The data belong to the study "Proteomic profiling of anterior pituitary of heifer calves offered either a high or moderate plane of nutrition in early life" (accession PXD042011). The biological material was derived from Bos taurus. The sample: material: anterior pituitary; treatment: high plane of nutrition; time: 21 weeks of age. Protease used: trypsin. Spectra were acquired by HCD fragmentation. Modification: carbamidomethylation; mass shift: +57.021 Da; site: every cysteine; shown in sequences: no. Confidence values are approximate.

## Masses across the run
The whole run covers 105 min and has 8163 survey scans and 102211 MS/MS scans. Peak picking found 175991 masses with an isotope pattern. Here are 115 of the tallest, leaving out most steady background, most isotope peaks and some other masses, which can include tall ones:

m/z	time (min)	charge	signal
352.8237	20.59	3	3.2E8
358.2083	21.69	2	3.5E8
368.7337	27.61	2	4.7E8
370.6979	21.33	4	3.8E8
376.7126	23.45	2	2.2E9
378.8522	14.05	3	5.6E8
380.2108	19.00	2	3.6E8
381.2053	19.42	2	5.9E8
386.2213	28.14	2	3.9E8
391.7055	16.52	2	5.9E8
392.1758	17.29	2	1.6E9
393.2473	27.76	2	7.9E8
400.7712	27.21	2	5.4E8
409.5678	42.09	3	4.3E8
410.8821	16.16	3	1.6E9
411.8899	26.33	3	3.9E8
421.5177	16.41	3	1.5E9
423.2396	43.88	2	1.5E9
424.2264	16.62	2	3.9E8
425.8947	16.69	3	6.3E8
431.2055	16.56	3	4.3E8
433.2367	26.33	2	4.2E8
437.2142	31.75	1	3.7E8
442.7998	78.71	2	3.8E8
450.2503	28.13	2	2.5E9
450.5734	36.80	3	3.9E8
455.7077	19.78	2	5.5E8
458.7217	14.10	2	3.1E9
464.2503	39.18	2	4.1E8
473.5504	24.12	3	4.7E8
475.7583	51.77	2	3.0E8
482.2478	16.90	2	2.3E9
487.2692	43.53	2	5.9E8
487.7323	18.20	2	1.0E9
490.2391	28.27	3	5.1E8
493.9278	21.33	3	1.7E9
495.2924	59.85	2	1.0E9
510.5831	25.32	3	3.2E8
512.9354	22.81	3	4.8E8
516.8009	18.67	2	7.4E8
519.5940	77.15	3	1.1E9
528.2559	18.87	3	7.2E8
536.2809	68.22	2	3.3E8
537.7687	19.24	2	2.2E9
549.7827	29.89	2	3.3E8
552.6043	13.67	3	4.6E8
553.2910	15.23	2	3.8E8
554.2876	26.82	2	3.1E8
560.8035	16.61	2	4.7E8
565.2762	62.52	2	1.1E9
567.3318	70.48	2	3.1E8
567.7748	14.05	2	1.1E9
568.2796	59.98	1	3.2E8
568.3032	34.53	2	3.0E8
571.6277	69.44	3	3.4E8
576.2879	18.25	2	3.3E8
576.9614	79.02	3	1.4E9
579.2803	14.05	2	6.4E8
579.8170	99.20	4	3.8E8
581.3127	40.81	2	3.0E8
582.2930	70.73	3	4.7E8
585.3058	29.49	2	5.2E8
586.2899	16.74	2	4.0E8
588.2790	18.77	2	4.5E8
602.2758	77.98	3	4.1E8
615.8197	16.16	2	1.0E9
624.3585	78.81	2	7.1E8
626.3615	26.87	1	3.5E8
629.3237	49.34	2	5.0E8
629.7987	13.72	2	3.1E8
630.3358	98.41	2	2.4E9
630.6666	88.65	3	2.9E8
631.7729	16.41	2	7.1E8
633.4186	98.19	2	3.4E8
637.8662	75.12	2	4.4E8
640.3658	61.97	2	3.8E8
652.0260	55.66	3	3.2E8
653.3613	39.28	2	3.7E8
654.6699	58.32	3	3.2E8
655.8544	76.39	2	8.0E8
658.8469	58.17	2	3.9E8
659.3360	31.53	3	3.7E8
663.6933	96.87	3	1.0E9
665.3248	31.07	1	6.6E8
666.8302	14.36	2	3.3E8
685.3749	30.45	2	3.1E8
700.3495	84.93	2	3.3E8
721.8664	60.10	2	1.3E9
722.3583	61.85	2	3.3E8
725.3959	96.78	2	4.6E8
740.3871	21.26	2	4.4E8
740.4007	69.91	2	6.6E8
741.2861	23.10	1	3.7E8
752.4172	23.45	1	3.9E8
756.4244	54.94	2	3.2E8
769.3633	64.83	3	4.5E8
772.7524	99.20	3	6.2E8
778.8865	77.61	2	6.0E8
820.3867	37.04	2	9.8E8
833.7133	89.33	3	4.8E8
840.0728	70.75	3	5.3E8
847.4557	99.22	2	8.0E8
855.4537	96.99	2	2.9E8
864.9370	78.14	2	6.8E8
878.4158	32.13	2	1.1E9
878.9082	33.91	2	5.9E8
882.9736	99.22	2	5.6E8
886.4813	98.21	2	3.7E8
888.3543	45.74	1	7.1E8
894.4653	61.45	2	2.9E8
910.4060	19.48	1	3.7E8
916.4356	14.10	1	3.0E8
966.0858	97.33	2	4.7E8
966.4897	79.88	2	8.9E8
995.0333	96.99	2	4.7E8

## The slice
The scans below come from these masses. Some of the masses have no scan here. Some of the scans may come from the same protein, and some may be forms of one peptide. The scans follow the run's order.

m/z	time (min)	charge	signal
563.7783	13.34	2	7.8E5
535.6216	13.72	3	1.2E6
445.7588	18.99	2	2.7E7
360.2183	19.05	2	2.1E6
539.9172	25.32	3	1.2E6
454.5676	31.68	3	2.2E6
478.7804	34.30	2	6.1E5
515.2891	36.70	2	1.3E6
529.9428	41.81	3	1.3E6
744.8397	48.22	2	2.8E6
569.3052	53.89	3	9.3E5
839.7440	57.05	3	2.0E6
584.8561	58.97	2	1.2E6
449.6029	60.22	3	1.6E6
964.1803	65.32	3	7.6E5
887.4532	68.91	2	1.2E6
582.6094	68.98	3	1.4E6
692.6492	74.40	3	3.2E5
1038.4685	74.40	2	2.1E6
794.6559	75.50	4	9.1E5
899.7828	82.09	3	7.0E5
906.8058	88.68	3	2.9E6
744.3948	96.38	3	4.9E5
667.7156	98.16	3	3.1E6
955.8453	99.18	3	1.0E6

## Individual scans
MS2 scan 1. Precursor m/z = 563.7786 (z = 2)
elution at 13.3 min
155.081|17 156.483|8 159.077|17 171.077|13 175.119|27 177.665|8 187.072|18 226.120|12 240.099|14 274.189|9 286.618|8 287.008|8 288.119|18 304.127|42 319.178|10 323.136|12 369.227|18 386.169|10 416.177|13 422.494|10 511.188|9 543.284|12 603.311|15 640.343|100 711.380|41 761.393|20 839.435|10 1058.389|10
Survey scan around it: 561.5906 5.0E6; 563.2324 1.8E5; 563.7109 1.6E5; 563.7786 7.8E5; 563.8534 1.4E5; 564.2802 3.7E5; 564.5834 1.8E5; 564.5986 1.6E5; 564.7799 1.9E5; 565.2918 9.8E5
Assignment: TGEQAPSSPPR [near certain, 99%]
From: Receptor-type tyrosine-protein phosphatase F (PTPRF, A7MBJ4)
Assigned peaks:
mz,ion
159.08,b2
175.12,y1
187.07,internal GE
288.12,b3
369.23,y3
386.17,internal GEQA
416.18,b4
543.28,y5
640.34,y6
711.38,y7
839.44,y8

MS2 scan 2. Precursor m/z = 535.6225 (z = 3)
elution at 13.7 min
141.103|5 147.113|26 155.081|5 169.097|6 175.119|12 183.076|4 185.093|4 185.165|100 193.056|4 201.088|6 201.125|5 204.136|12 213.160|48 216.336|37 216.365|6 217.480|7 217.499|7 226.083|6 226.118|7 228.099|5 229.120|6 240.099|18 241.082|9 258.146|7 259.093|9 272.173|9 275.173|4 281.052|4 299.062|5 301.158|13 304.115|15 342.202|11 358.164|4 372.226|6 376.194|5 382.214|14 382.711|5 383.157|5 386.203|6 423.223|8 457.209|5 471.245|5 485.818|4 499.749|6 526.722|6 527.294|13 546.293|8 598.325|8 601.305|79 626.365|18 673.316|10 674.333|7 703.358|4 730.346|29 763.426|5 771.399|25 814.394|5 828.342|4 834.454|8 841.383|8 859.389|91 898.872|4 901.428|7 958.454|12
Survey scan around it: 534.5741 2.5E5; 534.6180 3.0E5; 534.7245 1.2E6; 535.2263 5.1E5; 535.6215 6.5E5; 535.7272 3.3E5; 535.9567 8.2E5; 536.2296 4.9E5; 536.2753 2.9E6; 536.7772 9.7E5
Assignment: RLQVEHAPQSSPGAK [near certain, 98%]
From: Guanosine-3',5'-bis(diphosphate) 3'-pyrophosphohydrolase MESH1 (HDDC3, F1MR07)
Assigned peaks:
mz,ion
147.11,y1
201.13,y2-NH3
258.15,y3-NH3
275.17,y3
372.23,y4
382.21,b6²⁺
386.20,y8²⁺
546.29,y6
626.37,b5
763.43,b6
771.40,y8
834.45,b7
Likely co-fragmented peptide: IVEEPQSNR [z=2] - y1 175.12, b2 213.16, b3 342.20, y3 376.19, b4 471.25, y5 601.31, y6 730.35, y7 859.39

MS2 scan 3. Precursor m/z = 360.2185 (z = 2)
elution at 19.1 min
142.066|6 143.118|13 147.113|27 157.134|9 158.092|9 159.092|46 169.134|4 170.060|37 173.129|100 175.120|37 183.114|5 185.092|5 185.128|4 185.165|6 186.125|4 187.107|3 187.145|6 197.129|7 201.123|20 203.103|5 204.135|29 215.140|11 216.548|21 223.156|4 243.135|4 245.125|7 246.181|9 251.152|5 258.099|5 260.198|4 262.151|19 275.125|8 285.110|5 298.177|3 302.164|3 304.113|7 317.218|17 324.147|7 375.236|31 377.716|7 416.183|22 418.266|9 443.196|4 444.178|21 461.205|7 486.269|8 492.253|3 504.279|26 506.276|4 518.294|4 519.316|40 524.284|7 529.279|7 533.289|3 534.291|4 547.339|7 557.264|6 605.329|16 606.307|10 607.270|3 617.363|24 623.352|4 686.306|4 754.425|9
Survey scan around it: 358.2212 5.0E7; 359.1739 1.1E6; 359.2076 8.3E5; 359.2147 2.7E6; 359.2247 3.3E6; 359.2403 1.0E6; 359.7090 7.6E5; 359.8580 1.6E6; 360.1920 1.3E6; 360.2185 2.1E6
Assignment: SLTTLGK [very likely, 95%]
From: plus-end-directed kinesin ATPase (KIF1A, A0A3Q1M6P0)
Assigned peaks:
mz,ion
147.11,y1
173.13,a2
183.11,b2-H2O
186.13,y2-H2O
187.11,y2-NH3
201.12,b2
204.14,y2
317.22,y3
418.27,y4
519.32,y5
Likely co-fragmented peptide: WHHLELSR [z=3] - y1 175.12, y2 262.15, b2 324.15, y3 375.24, b3 461.21, y4 504.28, y5 617.36, y6 754.43

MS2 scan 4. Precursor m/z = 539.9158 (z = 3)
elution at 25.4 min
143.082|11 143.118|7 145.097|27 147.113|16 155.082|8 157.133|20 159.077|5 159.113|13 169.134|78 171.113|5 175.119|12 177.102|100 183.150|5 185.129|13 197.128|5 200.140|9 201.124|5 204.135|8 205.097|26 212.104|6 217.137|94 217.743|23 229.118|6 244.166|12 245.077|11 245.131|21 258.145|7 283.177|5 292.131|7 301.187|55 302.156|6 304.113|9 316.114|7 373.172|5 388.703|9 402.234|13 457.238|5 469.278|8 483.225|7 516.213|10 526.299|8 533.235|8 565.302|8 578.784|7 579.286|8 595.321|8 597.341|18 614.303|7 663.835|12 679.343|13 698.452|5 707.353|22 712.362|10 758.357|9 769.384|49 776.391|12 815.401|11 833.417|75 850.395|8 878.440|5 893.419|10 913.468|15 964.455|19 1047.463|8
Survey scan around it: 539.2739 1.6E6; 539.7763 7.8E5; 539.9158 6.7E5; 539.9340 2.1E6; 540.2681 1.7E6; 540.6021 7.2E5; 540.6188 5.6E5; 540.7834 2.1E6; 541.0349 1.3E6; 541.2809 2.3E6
Assignment: AADEALSAMTSNGSHR [very likely, 90%]
From: Stromal interaction molecule 1 (STIM1, Q58CP9)
Assigned peaks:
mz,ion
143.08,b2
175.12,y1
758.36,y7
1047.46,y10

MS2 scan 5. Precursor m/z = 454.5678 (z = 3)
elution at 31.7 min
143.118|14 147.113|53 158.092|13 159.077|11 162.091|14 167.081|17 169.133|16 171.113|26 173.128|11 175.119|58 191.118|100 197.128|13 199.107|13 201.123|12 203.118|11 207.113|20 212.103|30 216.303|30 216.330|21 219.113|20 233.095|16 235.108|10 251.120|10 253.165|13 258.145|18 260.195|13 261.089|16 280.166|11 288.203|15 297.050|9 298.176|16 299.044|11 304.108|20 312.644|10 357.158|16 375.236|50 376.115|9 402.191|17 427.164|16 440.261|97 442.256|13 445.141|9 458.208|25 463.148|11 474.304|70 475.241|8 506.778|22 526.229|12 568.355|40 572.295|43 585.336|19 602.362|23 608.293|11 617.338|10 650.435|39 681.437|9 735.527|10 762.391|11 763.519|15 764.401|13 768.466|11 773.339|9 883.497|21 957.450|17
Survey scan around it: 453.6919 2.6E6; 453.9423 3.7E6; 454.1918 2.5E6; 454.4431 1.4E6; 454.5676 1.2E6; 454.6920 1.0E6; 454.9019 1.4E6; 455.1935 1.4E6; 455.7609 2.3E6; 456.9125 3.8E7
Assignment: AFMEDSLKPAPR [likely, 75%]
Assigned peaks:
mz,ion
158.09,y1-NH3
175.12,y1
191.12,a2
219.11,b2
376.12,internal MED
440.26,y4
442.26,y8²⁺
463.15,internal MEDS
506.78,y9²⁺
568.36,y5
572.30,y10²⁺
681.44,y6
768.47,y7
883.50,y8

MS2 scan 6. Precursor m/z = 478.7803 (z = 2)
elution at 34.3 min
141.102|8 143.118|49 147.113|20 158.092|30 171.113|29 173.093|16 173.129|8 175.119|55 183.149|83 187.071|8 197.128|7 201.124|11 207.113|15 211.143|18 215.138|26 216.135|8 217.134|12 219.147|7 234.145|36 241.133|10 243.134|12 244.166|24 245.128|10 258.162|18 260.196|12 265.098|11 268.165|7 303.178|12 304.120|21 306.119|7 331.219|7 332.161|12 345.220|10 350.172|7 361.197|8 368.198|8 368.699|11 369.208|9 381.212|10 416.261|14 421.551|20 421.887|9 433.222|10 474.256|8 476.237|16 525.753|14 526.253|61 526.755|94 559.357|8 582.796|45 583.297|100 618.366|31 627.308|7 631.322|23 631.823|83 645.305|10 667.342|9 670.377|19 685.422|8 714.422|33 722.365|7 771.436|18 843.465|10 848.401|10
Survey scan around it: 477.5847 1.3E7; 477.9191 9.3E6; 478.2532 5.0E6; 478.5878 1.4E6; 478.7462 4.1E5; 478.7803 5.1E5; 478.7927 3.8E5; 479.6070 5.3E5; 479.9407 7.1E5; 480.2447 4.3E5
Assignment: LEGQLAGLR [very likely, 90%]
From: Sad1 and UNC84 domain containing 2 (SUN2, F6PTU3)
Assigned peaks:
mz,ion
158.09,y1-NH3
175.12,y1
215.14,a2
243.13,b2
345.22,y3
416.26,y4
714.42,y7
843.47,y8

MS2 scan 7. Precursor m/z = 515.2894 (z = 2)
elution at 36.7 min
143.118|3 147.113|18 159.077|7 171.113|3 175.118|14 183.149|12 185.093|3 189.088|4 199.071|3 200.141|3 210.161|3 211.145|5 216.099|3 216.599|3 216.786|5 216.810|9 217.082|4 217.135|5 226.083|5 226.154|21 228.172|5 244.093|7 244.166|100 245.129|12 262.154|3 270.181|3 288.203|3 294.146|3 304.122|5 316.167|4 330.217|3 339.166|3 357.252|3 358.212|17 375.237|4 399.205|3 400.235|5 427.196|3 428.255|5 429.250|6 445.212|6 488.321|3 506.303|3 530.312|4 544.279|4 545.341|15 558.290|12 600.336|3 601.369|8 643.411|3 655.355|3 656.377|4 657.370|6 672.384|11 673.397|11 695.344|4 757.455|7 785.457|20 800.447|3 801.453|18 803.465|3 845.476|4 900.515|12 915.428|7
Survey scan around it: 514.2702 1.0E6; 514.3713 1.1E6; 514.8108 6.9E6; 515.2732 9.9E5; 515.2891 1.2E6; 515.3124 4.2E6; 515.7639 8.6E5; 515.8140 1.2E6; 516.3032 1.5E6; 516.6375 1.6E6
Assignment: ENLQGLVTR [near certain, 99%]
From: Angiopoietin-1 (ANGPT1, O18920)
Assigned peaks:
mz,ion
175.12,y1
216.10,a2
226.08,b2-H2O
244.09,b2
339.17,b3-H2O
358.21,y3-NH3
375.24,y3
488.32,y4
545.34,y5
656.38,y6-NH3
673.40,y6
900.52,y8

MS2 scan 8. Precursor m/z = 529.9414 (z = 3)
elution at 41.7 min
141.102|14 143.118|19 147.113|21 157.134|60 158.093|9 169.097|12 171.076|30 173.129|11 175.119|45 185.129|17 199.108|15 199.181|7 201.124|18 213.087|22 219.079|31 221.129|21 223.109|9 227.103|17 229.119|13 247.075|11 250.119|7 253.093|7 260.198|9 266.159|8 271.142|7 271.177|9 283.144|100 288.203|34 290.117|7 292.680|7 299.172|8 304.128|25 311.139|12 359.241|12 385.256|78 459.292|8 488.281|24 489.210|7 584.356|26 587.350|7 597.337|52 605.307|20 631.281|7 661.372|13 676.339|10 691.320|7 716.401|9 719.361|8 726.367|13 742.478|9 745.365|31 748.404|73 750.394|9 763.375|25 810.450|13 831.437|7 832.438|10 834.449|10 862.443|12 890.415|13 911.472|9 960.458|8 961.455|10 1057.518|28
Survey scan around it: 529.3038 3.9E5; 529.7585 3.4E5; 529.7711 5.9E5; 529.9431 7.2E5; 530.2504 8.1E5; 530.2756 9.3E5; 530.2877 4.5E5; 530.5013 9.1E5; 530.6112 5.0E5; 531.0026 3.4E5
Assignment: RYLGDASVEPDPLR [near certain, 99%]
From: NADH dehydrogenase [ubiquinone] 1 beta subcomplex subunit 7 (NDUFB7, Q02368)
Assigned peaks:
mz,ion
158.09,y1-NH3
175.12,y1
271.18,y2-NH3
288.20,y2
299.17,y5²⁺
385.26,y3
597.34,y5
605.31,b5
676.34,b6
745.37,b7-H2O
763.38,b7
834.45,a8
862.44,b8
Likely co-fragmented peptide: FYSMAAQIK [z=2] - y1 147.11, y2 260.20, b2 311.14, y4 459.29, y6 661.37, y7 748.40, y8 911.47

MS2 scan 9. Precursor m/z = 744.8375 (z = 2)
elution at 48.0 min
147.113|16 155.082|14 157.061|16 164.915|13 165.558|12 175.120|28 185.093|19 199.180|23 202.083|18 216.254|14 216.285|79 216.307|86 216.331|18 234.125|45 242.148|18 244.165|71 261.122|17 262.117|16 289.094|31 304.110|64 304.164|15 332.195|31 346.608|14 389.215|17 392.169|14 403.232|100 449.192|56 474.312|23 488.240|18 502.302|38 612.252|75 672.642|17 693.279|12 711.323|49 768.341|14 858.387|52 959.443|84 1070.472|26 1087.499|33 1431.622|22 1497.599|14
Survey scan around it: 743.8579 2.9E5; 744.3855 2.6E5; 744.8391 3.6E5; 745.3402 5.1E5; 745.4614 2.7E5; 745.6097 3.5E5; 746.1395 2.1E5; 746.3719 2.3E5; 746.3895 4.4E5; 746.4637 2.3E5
Assignment: AGLCQTFVYGGCR [near certain, 99%]
From: Pancreatic trypsin inhibitor (P00974)
Assigned peaks:
mz,ion
175.12,y1
242.15,b3
392.17,y3
449.19,y4
612.25,y5
711.32,y6
858.39,y7
959.44,y8
1070.47,y9-NH3
1087.50,y9

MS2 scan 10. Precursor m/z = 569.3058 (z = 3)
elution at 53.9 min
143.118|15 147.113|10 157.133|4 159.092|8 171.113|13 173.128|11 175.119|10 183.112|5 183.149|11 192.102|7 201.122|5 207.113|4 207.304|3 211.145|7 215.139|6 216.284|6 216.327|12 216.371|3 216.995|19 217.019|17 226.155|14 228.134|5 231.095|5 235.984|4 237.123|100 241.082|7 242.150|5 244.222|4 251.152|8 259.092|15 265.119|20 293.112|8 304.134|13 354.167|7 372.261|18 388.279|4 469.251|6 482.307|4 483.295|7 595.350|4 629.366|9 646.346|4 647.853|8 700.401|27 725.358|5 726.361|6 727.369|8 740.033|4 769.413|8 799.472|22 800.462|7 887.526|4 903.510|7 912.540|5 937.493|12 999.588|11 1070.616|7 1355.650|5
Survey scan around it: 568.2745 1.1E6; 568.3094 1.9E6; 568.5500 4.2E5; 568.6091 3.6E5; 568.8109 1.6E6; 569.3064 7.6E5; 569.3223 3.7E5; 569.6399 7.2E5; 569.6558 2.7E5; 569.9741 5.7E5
Assignment: TYEEIASLVAEQPKK [near certain, 99%]
From: Sorting nexin (SNX9, F1N6W6)
Assigned peaks:
mz,ion
143.12,internal VA-CO
147.11,y1
171.11,internal VA
173.13,internal SL-CO
183.11,internal SL-H2O
201.12,internal SL
226.16,internal PK
237.12,a2
241.08,internal EE-H2O
242.15,y4-NH3²⁺
259.09,internal EE
265.12,b2
293.11,internal YE
372.26,y3
482.31,y4-H2O
483.30,y4-NH3
629.37,y5
700.40,y6
799.47,y7
912.54,y8
999.59,y9
1070.62,y10

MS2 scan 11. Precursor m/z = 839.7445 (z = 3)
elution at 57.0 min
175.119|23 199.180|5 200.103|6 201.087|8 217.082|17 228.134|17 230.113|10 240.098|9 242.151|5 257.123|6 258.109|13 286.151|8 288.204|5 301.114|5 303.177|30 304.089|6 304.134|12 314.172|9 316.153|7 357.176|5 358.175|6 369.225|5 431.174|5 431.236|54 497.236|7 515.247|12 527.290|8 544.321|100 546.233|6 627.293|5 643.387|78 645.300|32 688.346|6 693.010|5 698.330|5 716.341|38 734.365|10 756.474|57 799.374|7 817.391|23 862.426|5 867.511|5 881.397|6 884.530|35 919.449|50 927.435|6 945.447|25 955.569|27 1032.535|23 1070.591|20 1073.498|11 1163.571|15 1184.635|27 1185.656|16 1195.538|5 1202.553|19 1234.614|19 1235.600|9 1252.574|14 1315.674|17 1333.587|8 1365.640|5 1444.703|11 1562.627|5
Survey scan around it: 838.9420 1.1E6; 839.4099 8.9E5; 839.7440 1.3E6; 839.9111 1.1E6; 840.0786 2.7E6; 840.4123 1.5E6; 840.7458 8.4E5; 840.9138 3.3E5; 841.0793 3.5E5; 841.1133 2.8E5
Assignment: EREMVATQQEMNDAQLVLQQR [near certain, 99%]
From: NADH dehydrogenase [ubiquinone] 1 beta subcomplex subunit 7 (NDUFB7, Q02368)
Assigned peaks:
mz,ion
175.12,y1
200.10,internal AQ
230.11,internal TQ
240.10,internal QE-H2O
242.15,internal QL
257.12,internal QQ
258.11,internal QE
286.15,b2
301.11,internal NDA
303.18,y2
358.18,internal TQQ
431.24,y3
527.29,y4-NH3
544.32,y4
546.23,b4
627.29,b5-H2O
643.39,y5
645.30,b5
688.35,a6
698.33,b6-H2O
716.34,b6
756.47,y6
799.37,b7-H2O
817.39,b7
867.51,y7-NH3
884.53,y7
927.44,b8-H2O
945.45,b8
955.57,y8
1070.59,y9
1073.50,b9
1184.64,y10
1202.55,b10
1315.67,y11
1333.59,b11
1444.70,y12

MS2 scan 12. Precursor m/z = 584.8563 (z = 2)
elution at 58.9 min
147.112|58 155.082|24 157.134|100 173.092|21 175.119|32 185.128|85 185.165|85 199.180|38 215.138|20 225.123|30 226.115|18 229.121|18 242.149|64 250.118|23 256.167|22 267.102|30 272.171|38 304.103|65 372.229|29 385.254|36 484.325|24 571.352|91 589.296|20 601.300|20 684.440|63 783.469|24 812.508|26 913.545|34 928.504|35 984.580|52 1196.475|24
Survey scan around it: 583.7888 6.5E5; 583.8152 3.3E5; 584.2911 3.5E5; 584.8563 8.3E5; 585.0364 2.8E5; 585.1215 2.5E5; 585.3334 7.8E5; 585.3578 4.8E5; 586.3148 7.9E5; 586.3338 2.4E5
Assignment: ALATQLSVLPR [likely, 75%]
Assigned peaks:
mz,ion
155.08,internal AT-H2O
157.13,a2
173.09,internal AT
175.12,y1
185.13,b2
242.15,internal QL
256.17,b3
272.17,y2
385.25,y3
484.33,y4
571.35,y5
684.44,y6
812.51,y7
913.55,y8
984.58,y9

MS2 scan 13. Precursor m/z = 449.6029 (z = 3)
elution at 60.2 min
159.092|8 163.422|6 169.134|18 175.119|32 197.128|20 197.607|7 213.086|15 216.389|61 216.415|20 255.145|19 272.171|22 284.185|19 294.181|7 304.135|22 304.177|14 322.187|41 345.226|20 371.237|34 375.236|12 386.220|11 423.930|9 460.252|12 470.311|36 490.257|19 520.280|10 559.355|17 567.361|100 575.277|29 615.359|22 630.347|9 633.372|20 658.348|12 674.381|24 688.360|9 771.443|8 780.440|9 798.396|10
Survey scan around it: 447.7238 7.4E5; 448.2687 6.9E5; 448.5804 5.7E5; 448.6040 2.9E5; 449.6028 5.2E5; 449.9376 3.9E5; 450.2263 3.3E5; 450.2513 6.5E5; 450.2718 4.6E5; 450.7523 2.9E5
Assignment: ALHPTIFPVVPR [near certain, 99%]
From: Long-chain-fatty-acid--CoA ligase (ACSL6, A0A3Q1NEA4)
Assigned peaks:
mz,ion
169.13,internal PV-CO
175.12,y1
197.13,internal PV
255.15,y2-NH3
272.17,y2
284.19,y5²⁺
304.18,b3-H2O
322.19,b3
371.24,y3
470.31,y4
567.36,y5
615.36,b6-H2O
633.37,b6
780.44,b7

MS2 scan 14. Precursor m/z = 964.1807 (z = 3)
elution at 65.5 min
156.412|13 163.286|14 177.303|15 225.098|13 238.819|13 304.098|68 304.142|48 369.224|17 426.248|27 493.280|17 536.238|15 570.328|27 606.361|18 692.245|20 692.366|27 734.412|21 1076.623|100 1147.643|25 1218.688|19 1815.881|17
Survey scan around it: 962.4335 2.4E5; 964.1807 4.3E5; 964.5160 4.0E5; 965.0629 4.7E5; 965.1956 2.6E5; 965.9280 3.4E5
Assignment: HELLLGAAGSGPGAGQQQAAPGALLQAGPPR [very likely, 90%]
From: U5 small nuclear ribonucleoprotein 40 kDa protein (SNRNP40, Q2HJH6)
Assigned peaks:
mz,ion
369.22,y3
426.25,y4
493.28,b4
606.36,b5
734.41,b7
1076.62,y11
1147.64,y12
1218.69,y13

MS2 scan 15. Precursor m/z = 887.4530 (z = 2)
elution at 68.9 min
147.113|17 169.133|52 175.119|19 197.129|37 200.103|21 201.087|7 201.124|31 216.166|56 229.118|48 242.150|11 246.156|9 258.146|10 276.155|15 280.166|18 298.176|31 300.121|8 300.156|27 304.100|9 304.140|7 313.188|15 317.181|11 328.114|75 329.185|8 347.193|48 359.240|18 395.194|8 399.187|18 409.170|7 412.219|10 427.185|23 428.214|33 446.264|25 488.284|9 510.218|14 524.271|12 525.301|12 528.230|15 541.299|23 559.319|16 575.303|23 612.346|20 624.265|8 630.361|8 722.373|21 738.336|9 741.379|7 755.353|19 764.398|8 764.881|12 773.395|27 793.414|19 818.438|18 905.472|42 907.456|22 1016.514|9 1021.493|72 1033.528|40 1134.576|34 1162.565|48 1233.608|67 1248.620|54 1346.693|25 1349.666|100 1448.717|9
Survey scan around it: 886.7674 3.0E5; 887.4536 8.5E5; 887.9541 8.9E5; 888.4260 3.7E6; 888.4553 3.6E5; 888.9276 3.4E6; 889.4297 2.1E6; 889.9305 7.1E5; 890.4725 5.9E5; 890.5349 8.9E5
Assignment: DLAQLAEQSSTAAELAR [near certain, 99%]
From: MAGUK p55 scaffold protein 2 (MPP2, A0AAA9U1Q0)
Assigned peaks:
mz,ion
175.12,y1
201.12,a2
229.12,b2
246.16,y2
300.16,b3
313.19,internal LAQ
359.24,y3
428.21,b4
488.28,y4
524.27,b5-NH3
541.30,b5
559.32,y5
630.36,y6
741.38,b7
764.40,y15-H2O²⁺
764.88,y15-NH3²⁺
773.40,y15²⁺
818.44,y8
905.47,y9
1033.53,y10
1162.57,y11
1233.61,y12
1346.69,y13
Likely co-fragmented peptide: DDPVTNLNNAFEVAEK [z=2] - y1 147.11, y2 276.16, b3 328.11, y3 347.19, b4 427.19, y4 446.26, b5 528.23, y5 575.30, y6 722.37, b7 755.35, y7 793.41, y8 907.46, y9 1021.49, y10 1134.58, y11 1248.62, y12 1349.67

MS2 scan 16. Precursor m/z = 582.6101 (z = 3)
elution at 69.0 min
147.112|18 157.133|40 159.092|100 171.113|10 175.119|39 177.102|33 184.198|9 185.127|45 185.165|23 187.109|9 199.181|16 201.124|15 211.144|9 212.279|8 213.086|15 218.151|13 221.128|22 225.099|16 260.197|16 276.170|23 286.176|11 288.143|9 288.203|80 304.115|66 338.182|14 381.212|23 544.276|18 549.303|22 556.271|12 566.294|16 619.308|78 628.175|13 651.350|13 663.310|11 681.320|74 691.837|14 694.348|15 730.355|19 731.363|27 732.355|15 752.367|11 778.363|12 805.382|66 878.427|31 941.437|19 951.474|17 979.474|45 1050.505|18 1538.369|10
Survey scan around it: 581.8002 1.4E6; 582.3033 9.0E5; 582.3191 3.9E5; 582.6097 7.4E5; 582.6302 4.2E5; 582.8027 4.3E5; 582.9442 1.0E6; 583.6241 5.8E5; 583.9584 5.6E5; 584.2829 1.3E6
Assignment: HSLLDDPYWSEDLR [near certain, 99%]
From: Sad1 and UNC84 domain containing 2 (SUN2, F6PTU3)
Assigned peaks:
mz,ion
159.09,immonium W
175.12,y1
201.12,internal SL
213.09,internal DP
225.10,b2
288.20,y2
338.18,b3
566.29,b5
619.31,y5
663.31,b6-H2O
681.32,b6
752.37,y12-H2O²⁺
805.38,y6
941.44,b8

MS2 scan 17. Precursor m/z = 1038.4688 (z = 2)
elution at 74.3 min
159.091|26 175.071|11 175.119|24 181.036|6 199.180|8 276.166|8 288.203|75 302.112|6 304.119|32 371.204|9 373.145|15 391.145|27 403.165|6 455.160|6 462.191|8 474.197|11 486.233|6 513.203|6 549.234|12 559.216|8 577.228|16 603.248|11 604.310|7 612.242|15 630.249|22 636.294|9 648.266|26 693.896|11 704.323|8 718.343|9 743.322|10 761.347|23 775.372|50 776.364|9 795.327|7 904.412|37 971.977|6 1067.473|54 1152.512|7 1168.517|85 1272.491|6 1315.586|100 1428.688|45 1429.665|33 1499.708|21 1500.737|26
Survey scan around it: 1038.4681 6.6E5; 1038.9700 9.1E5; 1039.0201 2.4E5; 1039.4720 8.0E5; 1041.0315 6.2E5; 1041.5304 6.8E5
Assignment: SSTDWALFTYEGNSNDIR [near certain, 99%]
From: Drebrin-like protein (DBNL, A6H7G2)
Assigned peaks:
mz,ion
159.09,immonium W
175.07,b2
175.12,y1
288.20,y2
302.11,internal DW
373.15,internal GNSN
391.15,b4
474.20,internal TDWA
486.23,internal DWAL
559.22,b5-H2O
577.23,b5
604.31,y5
630.25,b6-H2O
648.27,b6
718.34,y6
743.32,b7-H2O
761.35,b7
775.37,y7
904.41,y8
1067.47,y9
1168.52,y10
1315.59,y11
1428.69,y12
1499.71,y13

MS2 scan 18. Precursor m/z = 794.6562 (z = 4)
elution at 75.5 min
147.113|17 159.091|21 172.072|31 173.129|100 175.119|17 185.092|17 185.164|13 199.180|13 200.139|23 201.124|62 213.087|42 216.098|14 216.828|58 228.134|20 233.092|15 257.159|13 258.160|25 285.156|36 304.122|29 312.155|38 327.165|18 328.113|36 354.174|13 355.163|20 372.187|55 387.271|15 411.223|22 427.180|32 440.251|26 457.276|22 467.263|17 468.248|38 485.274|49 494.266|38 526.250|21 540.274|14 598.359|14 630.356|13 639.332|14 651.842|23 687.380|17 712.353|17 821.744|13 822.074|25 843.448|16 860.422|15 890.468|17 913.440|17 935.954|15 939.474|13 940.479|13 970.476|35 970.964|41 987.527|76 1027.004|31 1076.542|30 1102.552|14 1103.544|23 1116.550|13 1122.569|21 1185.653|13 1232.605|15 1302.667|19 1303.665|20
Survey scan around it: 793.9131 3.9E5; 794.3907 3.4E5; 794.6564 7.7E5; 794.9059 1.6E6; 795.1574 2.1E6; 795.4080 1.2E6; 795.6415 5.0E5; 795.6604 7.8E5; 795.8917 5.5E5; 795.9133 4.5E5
Assignment: SLGNIIDPDVVINGGQDHSKEPPYGADVLR [near certain, 99%]
From: Isoleucine--tRNA ligase, mitochondrial (IARS2, G3MWG4)
Assigned peaks:
mz,ion
172.07,internal GN
173.13,a2
175.12,y1
185.09,internal DP-CO
200.14,internal NI-CO
201.12,b2
213.09,internal DP
228.13,internal NI
285.16,internal LGN
312.16,internal PDV
328.11,internal DPD
354.17,b4-H2O
355.16,b4-NH3
372.19,b4
387.27,y3
411.22,internal PDVV
427.18,internal DPDV
457.28,a5
467.26,b5-H2O
468.25,b5-NH3
485.27,b5
494.27,y9²⁺
598.36,b6
630.36,y6
821.74,y23³⁺
822.07,y23³⁺+i
890.47,y8
913.44,y17²⁺
970.48,y18²⁺
987.53,y9
1027.00,y19²⁺
1076.54,y20²⁺
1116.55,y10

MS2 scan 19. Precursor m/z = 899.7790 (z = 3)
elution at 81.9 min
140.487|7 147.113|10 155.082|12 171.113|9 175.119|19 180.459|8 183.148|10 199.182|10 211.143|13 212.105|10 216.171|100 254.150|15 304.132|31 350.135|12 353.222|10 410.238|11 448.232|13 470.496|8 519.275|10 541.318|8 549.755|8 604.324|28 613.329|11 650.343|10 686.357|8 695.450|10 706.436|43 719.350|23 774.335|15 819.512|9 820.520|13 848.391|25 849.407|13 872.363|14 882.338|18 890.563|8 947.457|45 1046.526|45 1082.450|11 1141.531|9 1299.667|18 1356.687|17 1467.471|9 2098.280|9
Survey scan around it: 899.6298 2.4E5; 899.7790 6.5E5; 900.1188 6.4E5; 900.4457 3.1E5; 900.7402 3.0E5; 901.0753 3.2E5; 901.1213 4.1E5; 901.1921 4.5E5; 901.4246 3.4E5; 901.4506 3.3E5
Assignment: IGENCSIGPNVSLGPGVVVEDGVCIR [very likely, 90%]
From: Mannose-1-phosphate guanylyltransferase catalytic subunit beta (GMPPB, Q2YDJ9)
Assigned peaks:
mz,ion
171.11,b2
175.12,y1
212.11,internal GPG
254.15,internal PGV
448.23,y3
604.32,y5
650.34,y12²⁺
719.35,y6
774.34,b7
848.39,y7
947.46,y8
1046.53,y9
1141.53,b11
1299.67,y12
1356.69,y13

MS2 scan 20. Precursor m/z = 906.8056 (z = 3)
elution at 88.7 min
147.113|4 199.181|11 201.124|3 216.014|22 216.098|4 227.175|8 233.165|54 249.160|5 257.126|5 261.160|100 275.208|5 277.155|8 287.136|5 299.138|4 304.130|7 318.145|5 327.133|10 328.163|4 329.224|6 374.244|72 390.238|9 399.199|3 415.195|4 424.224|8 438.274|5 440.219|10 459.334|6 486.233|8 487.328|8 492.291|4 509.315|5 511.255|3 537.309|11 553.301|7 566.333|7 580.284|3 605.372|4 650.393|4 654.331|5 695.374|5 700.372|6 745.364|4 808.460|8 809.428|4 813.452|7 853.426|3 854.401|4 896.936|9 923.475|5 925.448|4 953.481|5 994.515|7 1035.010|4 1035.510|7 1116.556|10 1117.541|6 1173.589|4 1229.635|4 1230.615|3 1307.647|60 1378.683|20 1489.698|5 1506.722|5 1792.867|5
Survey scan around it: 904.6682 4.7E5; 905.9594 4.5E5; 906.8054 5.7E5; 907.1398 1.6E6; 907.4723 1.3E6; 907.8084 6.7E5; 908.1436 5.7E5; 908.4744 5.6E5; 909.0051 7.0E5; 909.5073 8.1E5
Assignment: LFLIYYISAQQAPSEADLEQYKK [near certain, 99%]
From: Sec1 family domain-containing protein 1 (SCFD1, A0AAA9SSF0)
Assigned peaks:
mz,ion
147.11,y1
199.18,internal LI-CO
201.12,internal IS
227.18,internal LI
233.17,a2
249.16,internal IY-CO
257.13,internal QQ
261.16,b2
275.21,y2
277.16,internal IY
287.14,internal SAQ
299.14,internal YY-CO
327.13,internal YY
328.16,internal AQQ
374.24,b3
390.24,internal LIY
399.20,internal AQQA
415.20,internal SAQQ
438.27,y3
440.22,internal IYY
459.33,a4
487.33,b4
537.31,internal FLIY
553.30,internal LIYY
566.33,y4
650.39,b5
654.33,y11²⁺
695.37,y5
745.36,y13-NH3²⁺
808.46,y6
813.45,b6
853.43,y15²⁺
896.94,y16²⁺
923.48,y7
953.48,y17²⁺
994.52,y8
1035.01,y18²⁺
1035.51,y18²⁺+i
1116.56,y19²⁺
1229.64,y21²⁺
1307.65,y11
1378.68,y12
1489.70,y13-NH3
1506.72,y13
1792.87,y16

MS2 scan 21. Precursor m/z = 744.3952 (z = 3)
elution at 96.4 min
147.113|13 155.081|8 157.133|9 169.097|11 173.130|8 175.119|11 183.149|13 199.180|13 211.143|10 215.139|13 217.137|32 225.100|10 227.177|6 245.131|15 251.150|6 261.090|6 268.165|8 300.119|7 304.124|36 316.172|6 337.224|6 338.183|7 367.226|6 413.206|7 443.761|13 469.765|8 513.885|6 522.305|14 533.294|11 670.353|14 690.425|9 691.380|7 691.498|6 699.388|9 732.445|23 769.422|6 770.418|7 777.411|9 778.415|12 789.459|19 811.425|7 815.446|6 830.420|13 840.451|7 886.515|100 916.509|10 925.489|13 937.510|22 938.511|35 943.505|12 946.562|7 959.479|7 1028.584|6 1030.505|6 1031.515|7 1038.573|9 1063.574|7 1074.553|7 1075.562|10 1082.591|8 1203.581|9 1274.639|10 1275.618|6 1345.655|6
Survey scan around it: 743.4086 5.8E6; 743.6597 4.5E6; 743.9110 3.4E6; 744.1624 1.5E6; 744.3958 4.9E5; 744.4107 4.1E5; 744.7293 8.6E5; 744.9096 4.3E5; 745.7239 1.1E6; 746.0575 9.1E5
Assignment: MLAYTHLLMEAAPGPLALYR [near certain, 99%]
From: Mannosyltransferase (ALG12, A5PJJ2)
Assigned peaks:
mz,ion
155.08,internal PG
169.10,internal AP
175.12,y1
183.15,internal PL-CO
211.14,internal PL
217.14,a2
245.13,b2
251.15,internal HL
261.09,internal ME
268.17,internal GPL
316.17,b3
338.18,y2
443.76,y8²⁺
522.31,y4
732.45,y6
789.46,y7
830.42,b7
886.52,y8
925.49,b8-H2O
938.51,b18-H2O²⁺
943.51,b8
1028.58,y10
1074.55,b9
1203.58,b10
1274.64,b11
1345.66,b12
Likely co-fragmented peptide: LLSHSLLVTLASHLPSDFTPAVHASLDK [z=4] - y1 147.11, b2 227.18, y5 533.29, y6 670.35, y7 769.42, y8 840.45, y9 937.51

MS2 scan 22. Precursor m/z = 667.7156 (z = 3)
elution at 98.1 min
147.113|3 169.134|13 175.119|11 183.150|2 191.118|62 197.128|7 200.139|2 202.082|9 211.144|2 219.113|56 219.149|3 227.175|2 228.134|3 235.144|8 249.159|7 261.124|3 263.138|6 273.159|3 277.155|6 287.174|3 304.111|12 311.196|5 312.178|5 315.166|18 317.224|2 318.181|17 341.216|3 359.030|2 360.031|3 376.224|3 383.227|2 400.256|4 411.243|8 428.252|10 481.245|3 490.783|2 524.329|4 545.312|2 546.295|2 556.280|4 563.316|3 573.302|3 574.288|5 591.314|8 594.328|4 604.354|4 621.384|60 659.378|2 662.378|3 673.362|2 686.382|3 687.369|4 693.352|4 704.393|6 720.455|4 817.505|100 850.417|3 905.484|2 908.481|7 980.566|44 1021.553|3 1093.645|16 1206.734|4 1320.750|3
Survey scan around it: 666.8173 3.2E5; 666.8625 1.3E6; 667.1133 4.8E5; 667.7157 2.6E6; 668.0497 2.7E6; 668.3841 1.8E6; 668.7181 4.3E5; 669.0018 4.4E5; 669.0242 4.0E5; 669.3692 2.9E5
Assignment: AFVYLSNLLYPVPLVHR [near certain, 99%]
From: plus-end-directed kinesin ATPase (KIF1A, A0A3Q1M6P0)
Assigned peaks:
mz,ion
169.13,internal PV-CO
175.12,y1
183.15,internal PL-CO
191.12,a2
197.13,internal PV
200.14,internal NL-CO
202.08,internal SN
211.14,internal PL
219.11,b2
227.18,internal LL
228.13,internal NL
235.14,internal VY-CO
249.16,internal YL-CO
261.12,internal YP
263.14,internal VY
277.16,internal YL
311.20,y5²⁺
312.18,y2
315.17,internal LSN
318.18,b3
341.22,internal NLL
376.22,internal VYL
411.24,y3
428.25,internal LSNL
481.25,b4
490.78,y8²⁺
524.33,y4
594.33,b5
604.35,y5-NH3
621.38,y5
720.46,y6
817.51,y7
908.48,b8
980.57,y8
1093.65,y9
1206.73,y10

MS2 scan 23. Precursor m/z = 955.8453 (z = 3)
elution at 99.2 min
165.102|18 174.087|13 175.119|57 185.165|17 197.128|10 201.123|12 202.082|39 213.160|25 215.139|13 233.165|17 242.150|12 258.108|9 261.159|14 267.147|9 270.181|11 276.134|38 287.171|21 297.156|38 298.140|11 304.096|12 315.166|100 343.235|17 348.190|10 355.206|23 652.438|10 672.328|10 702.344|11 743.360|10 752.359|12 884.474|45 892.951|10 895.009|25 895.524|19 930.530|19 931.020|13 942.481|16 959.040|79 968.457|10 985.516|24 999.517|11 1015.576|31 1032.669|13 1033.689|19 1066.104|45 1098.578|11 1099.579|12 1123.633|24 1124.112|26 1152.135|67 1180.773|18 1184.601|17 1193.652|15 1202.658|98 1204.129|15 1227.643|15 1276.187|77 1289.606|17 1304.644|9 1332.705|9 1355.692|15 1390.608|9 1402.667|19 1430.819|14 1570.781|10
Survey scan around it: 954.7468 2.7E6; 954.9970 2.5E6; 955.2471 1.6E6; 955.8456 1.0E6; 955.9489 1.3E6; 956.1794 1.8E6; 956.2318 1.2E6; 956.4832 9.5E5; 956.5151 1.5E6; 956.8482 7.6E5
Assignment: NSLFTGDTLGAGQFSFQRPLLVLIDR [very likely, 90%]
From: Sec1 family domain-containing protein 1 (SCFD1, A0AAA9SSF0)
Assigned peaks:
mz,ion
174.09,a2
175.12,y1
185.17,internal LV-CO
197.13,internal TL-H2O
201.12,internal SL
202.08,b2
213.16,internal LV
215.14,internal TL
233.17,internal LF-CO
242.15,internal LGA
261.16,internal LF
276.13,internal QF
287.17,a3
297.16,b3-H2O
298.14,b3-NH3
315.17,b3
348.19,internal SLF
895.01,y15²⁺
930.53,y16²⁺
959.04,y17²⁺
1015.58,y18²⁺
1066.10,y19²⁺
1152.14,y21²⁺
1193.65,y22-H2O²⁺
1202.66,y22²⁺
1276.19,y23²⁺

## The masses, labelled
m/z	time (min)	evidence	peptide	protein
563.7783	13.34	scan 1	TGEQAPSSPPR	PTPRF
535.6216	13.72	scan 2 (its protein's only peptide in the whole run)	RLQVEHAPQSSPGAK	HDDC3 (rests on one peptide)
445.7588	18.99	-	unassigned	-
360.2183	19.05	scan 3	SLTTLGK	KIF1A
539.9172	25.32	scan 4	AADEALSAMTSNGSHR	STIM1
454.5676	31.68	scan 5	AFMEDSLKPAPR (uncertain)	-
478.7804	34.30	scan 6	LEGQLAGLR	SUN2
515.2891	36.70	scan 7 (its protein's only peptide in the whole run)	ENLQGLVTR	ANGPT1 (rests on one peptide)
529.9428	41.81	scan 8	RYLGDASVEPDPLR	NDUFB7
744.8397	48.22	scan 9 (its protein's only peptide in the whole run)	AGLCQTFVYGGCR	Pancreatic trypsin inhibitor (P00974) (rests on one peptide)
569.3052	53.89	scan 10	TYEEIASLVAEQPKK	SNX9
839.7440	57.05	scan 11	EREMVATQQEMNDAQLVLQQR	NDUFB7
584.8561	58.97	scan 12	ALATQLSVLPR (uncertain)	-
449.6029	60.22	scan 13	ALHPTIFPVVPR	ACSL6
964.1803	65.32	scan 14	HELLLGAAGSGPGAGQQQAAPGALLQAGPPR	SNRNP40
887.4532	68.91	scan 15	DLAQLAEQSSTAAELAR	MPP2
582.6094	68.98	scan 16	HSLLDDPYWSEDLR	SUN2
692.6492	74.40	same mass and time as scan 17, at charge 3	SSTDWALFTYEGNSNDIR	DBNL
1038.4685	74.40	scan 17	SSTDWALFTYEGNSNDIR	DBNL
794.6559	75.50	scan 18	SLGNIIDPDVVINGGQDHSKEPPYGADVLR	IARS2
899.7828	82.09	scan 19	IGENCSIGPNVSLGPGVVVEDGVCIR	GMPPB
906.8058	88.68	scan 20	LFLIYYISAQQAPSEADLEQYKK	SCFD1
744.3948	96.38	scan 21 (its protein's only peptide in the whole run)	MLAYTHLLMEAAPGPLALYR	ALG12 (rests on one peptide)
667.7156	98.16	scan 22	AFVYLSNLLYPVPLVHR	KIF1A
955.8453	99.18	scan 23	NSLFTGDTLGAGQFSFQRPLLVLIDR	SCFD1

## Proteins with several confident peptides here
- Scans 3 and 22: 2 peptides of plus-end-directed kinesin ATPase (KIF1A, A0A3Q1M6P0). These scans cover residues 274-280 and 951-967 of its 1795 residues.
- Scans 6 and 16: 2 peptides of Sad1 and UNC84 domain containing 2 (SUN2, F6PTU3). These scans cover residues 194-207 and 522-530 of its 825 residues.
- Scans 8 and 11: 2 peptides of NADH dehydrogenase [ubiquinone] 1 beta subcomplex subunit 7 (NDUFB7, Q02368). These scans cover residues 8-21 and 36-56 of its 137 residues.
- Scans 20 and 23: 2 peptides of Sec1 family domain-containing protein 1 (SCFD1, A0AAA9SSF0). These scans cover residues 237-262 and 455-477 of its 641 residues.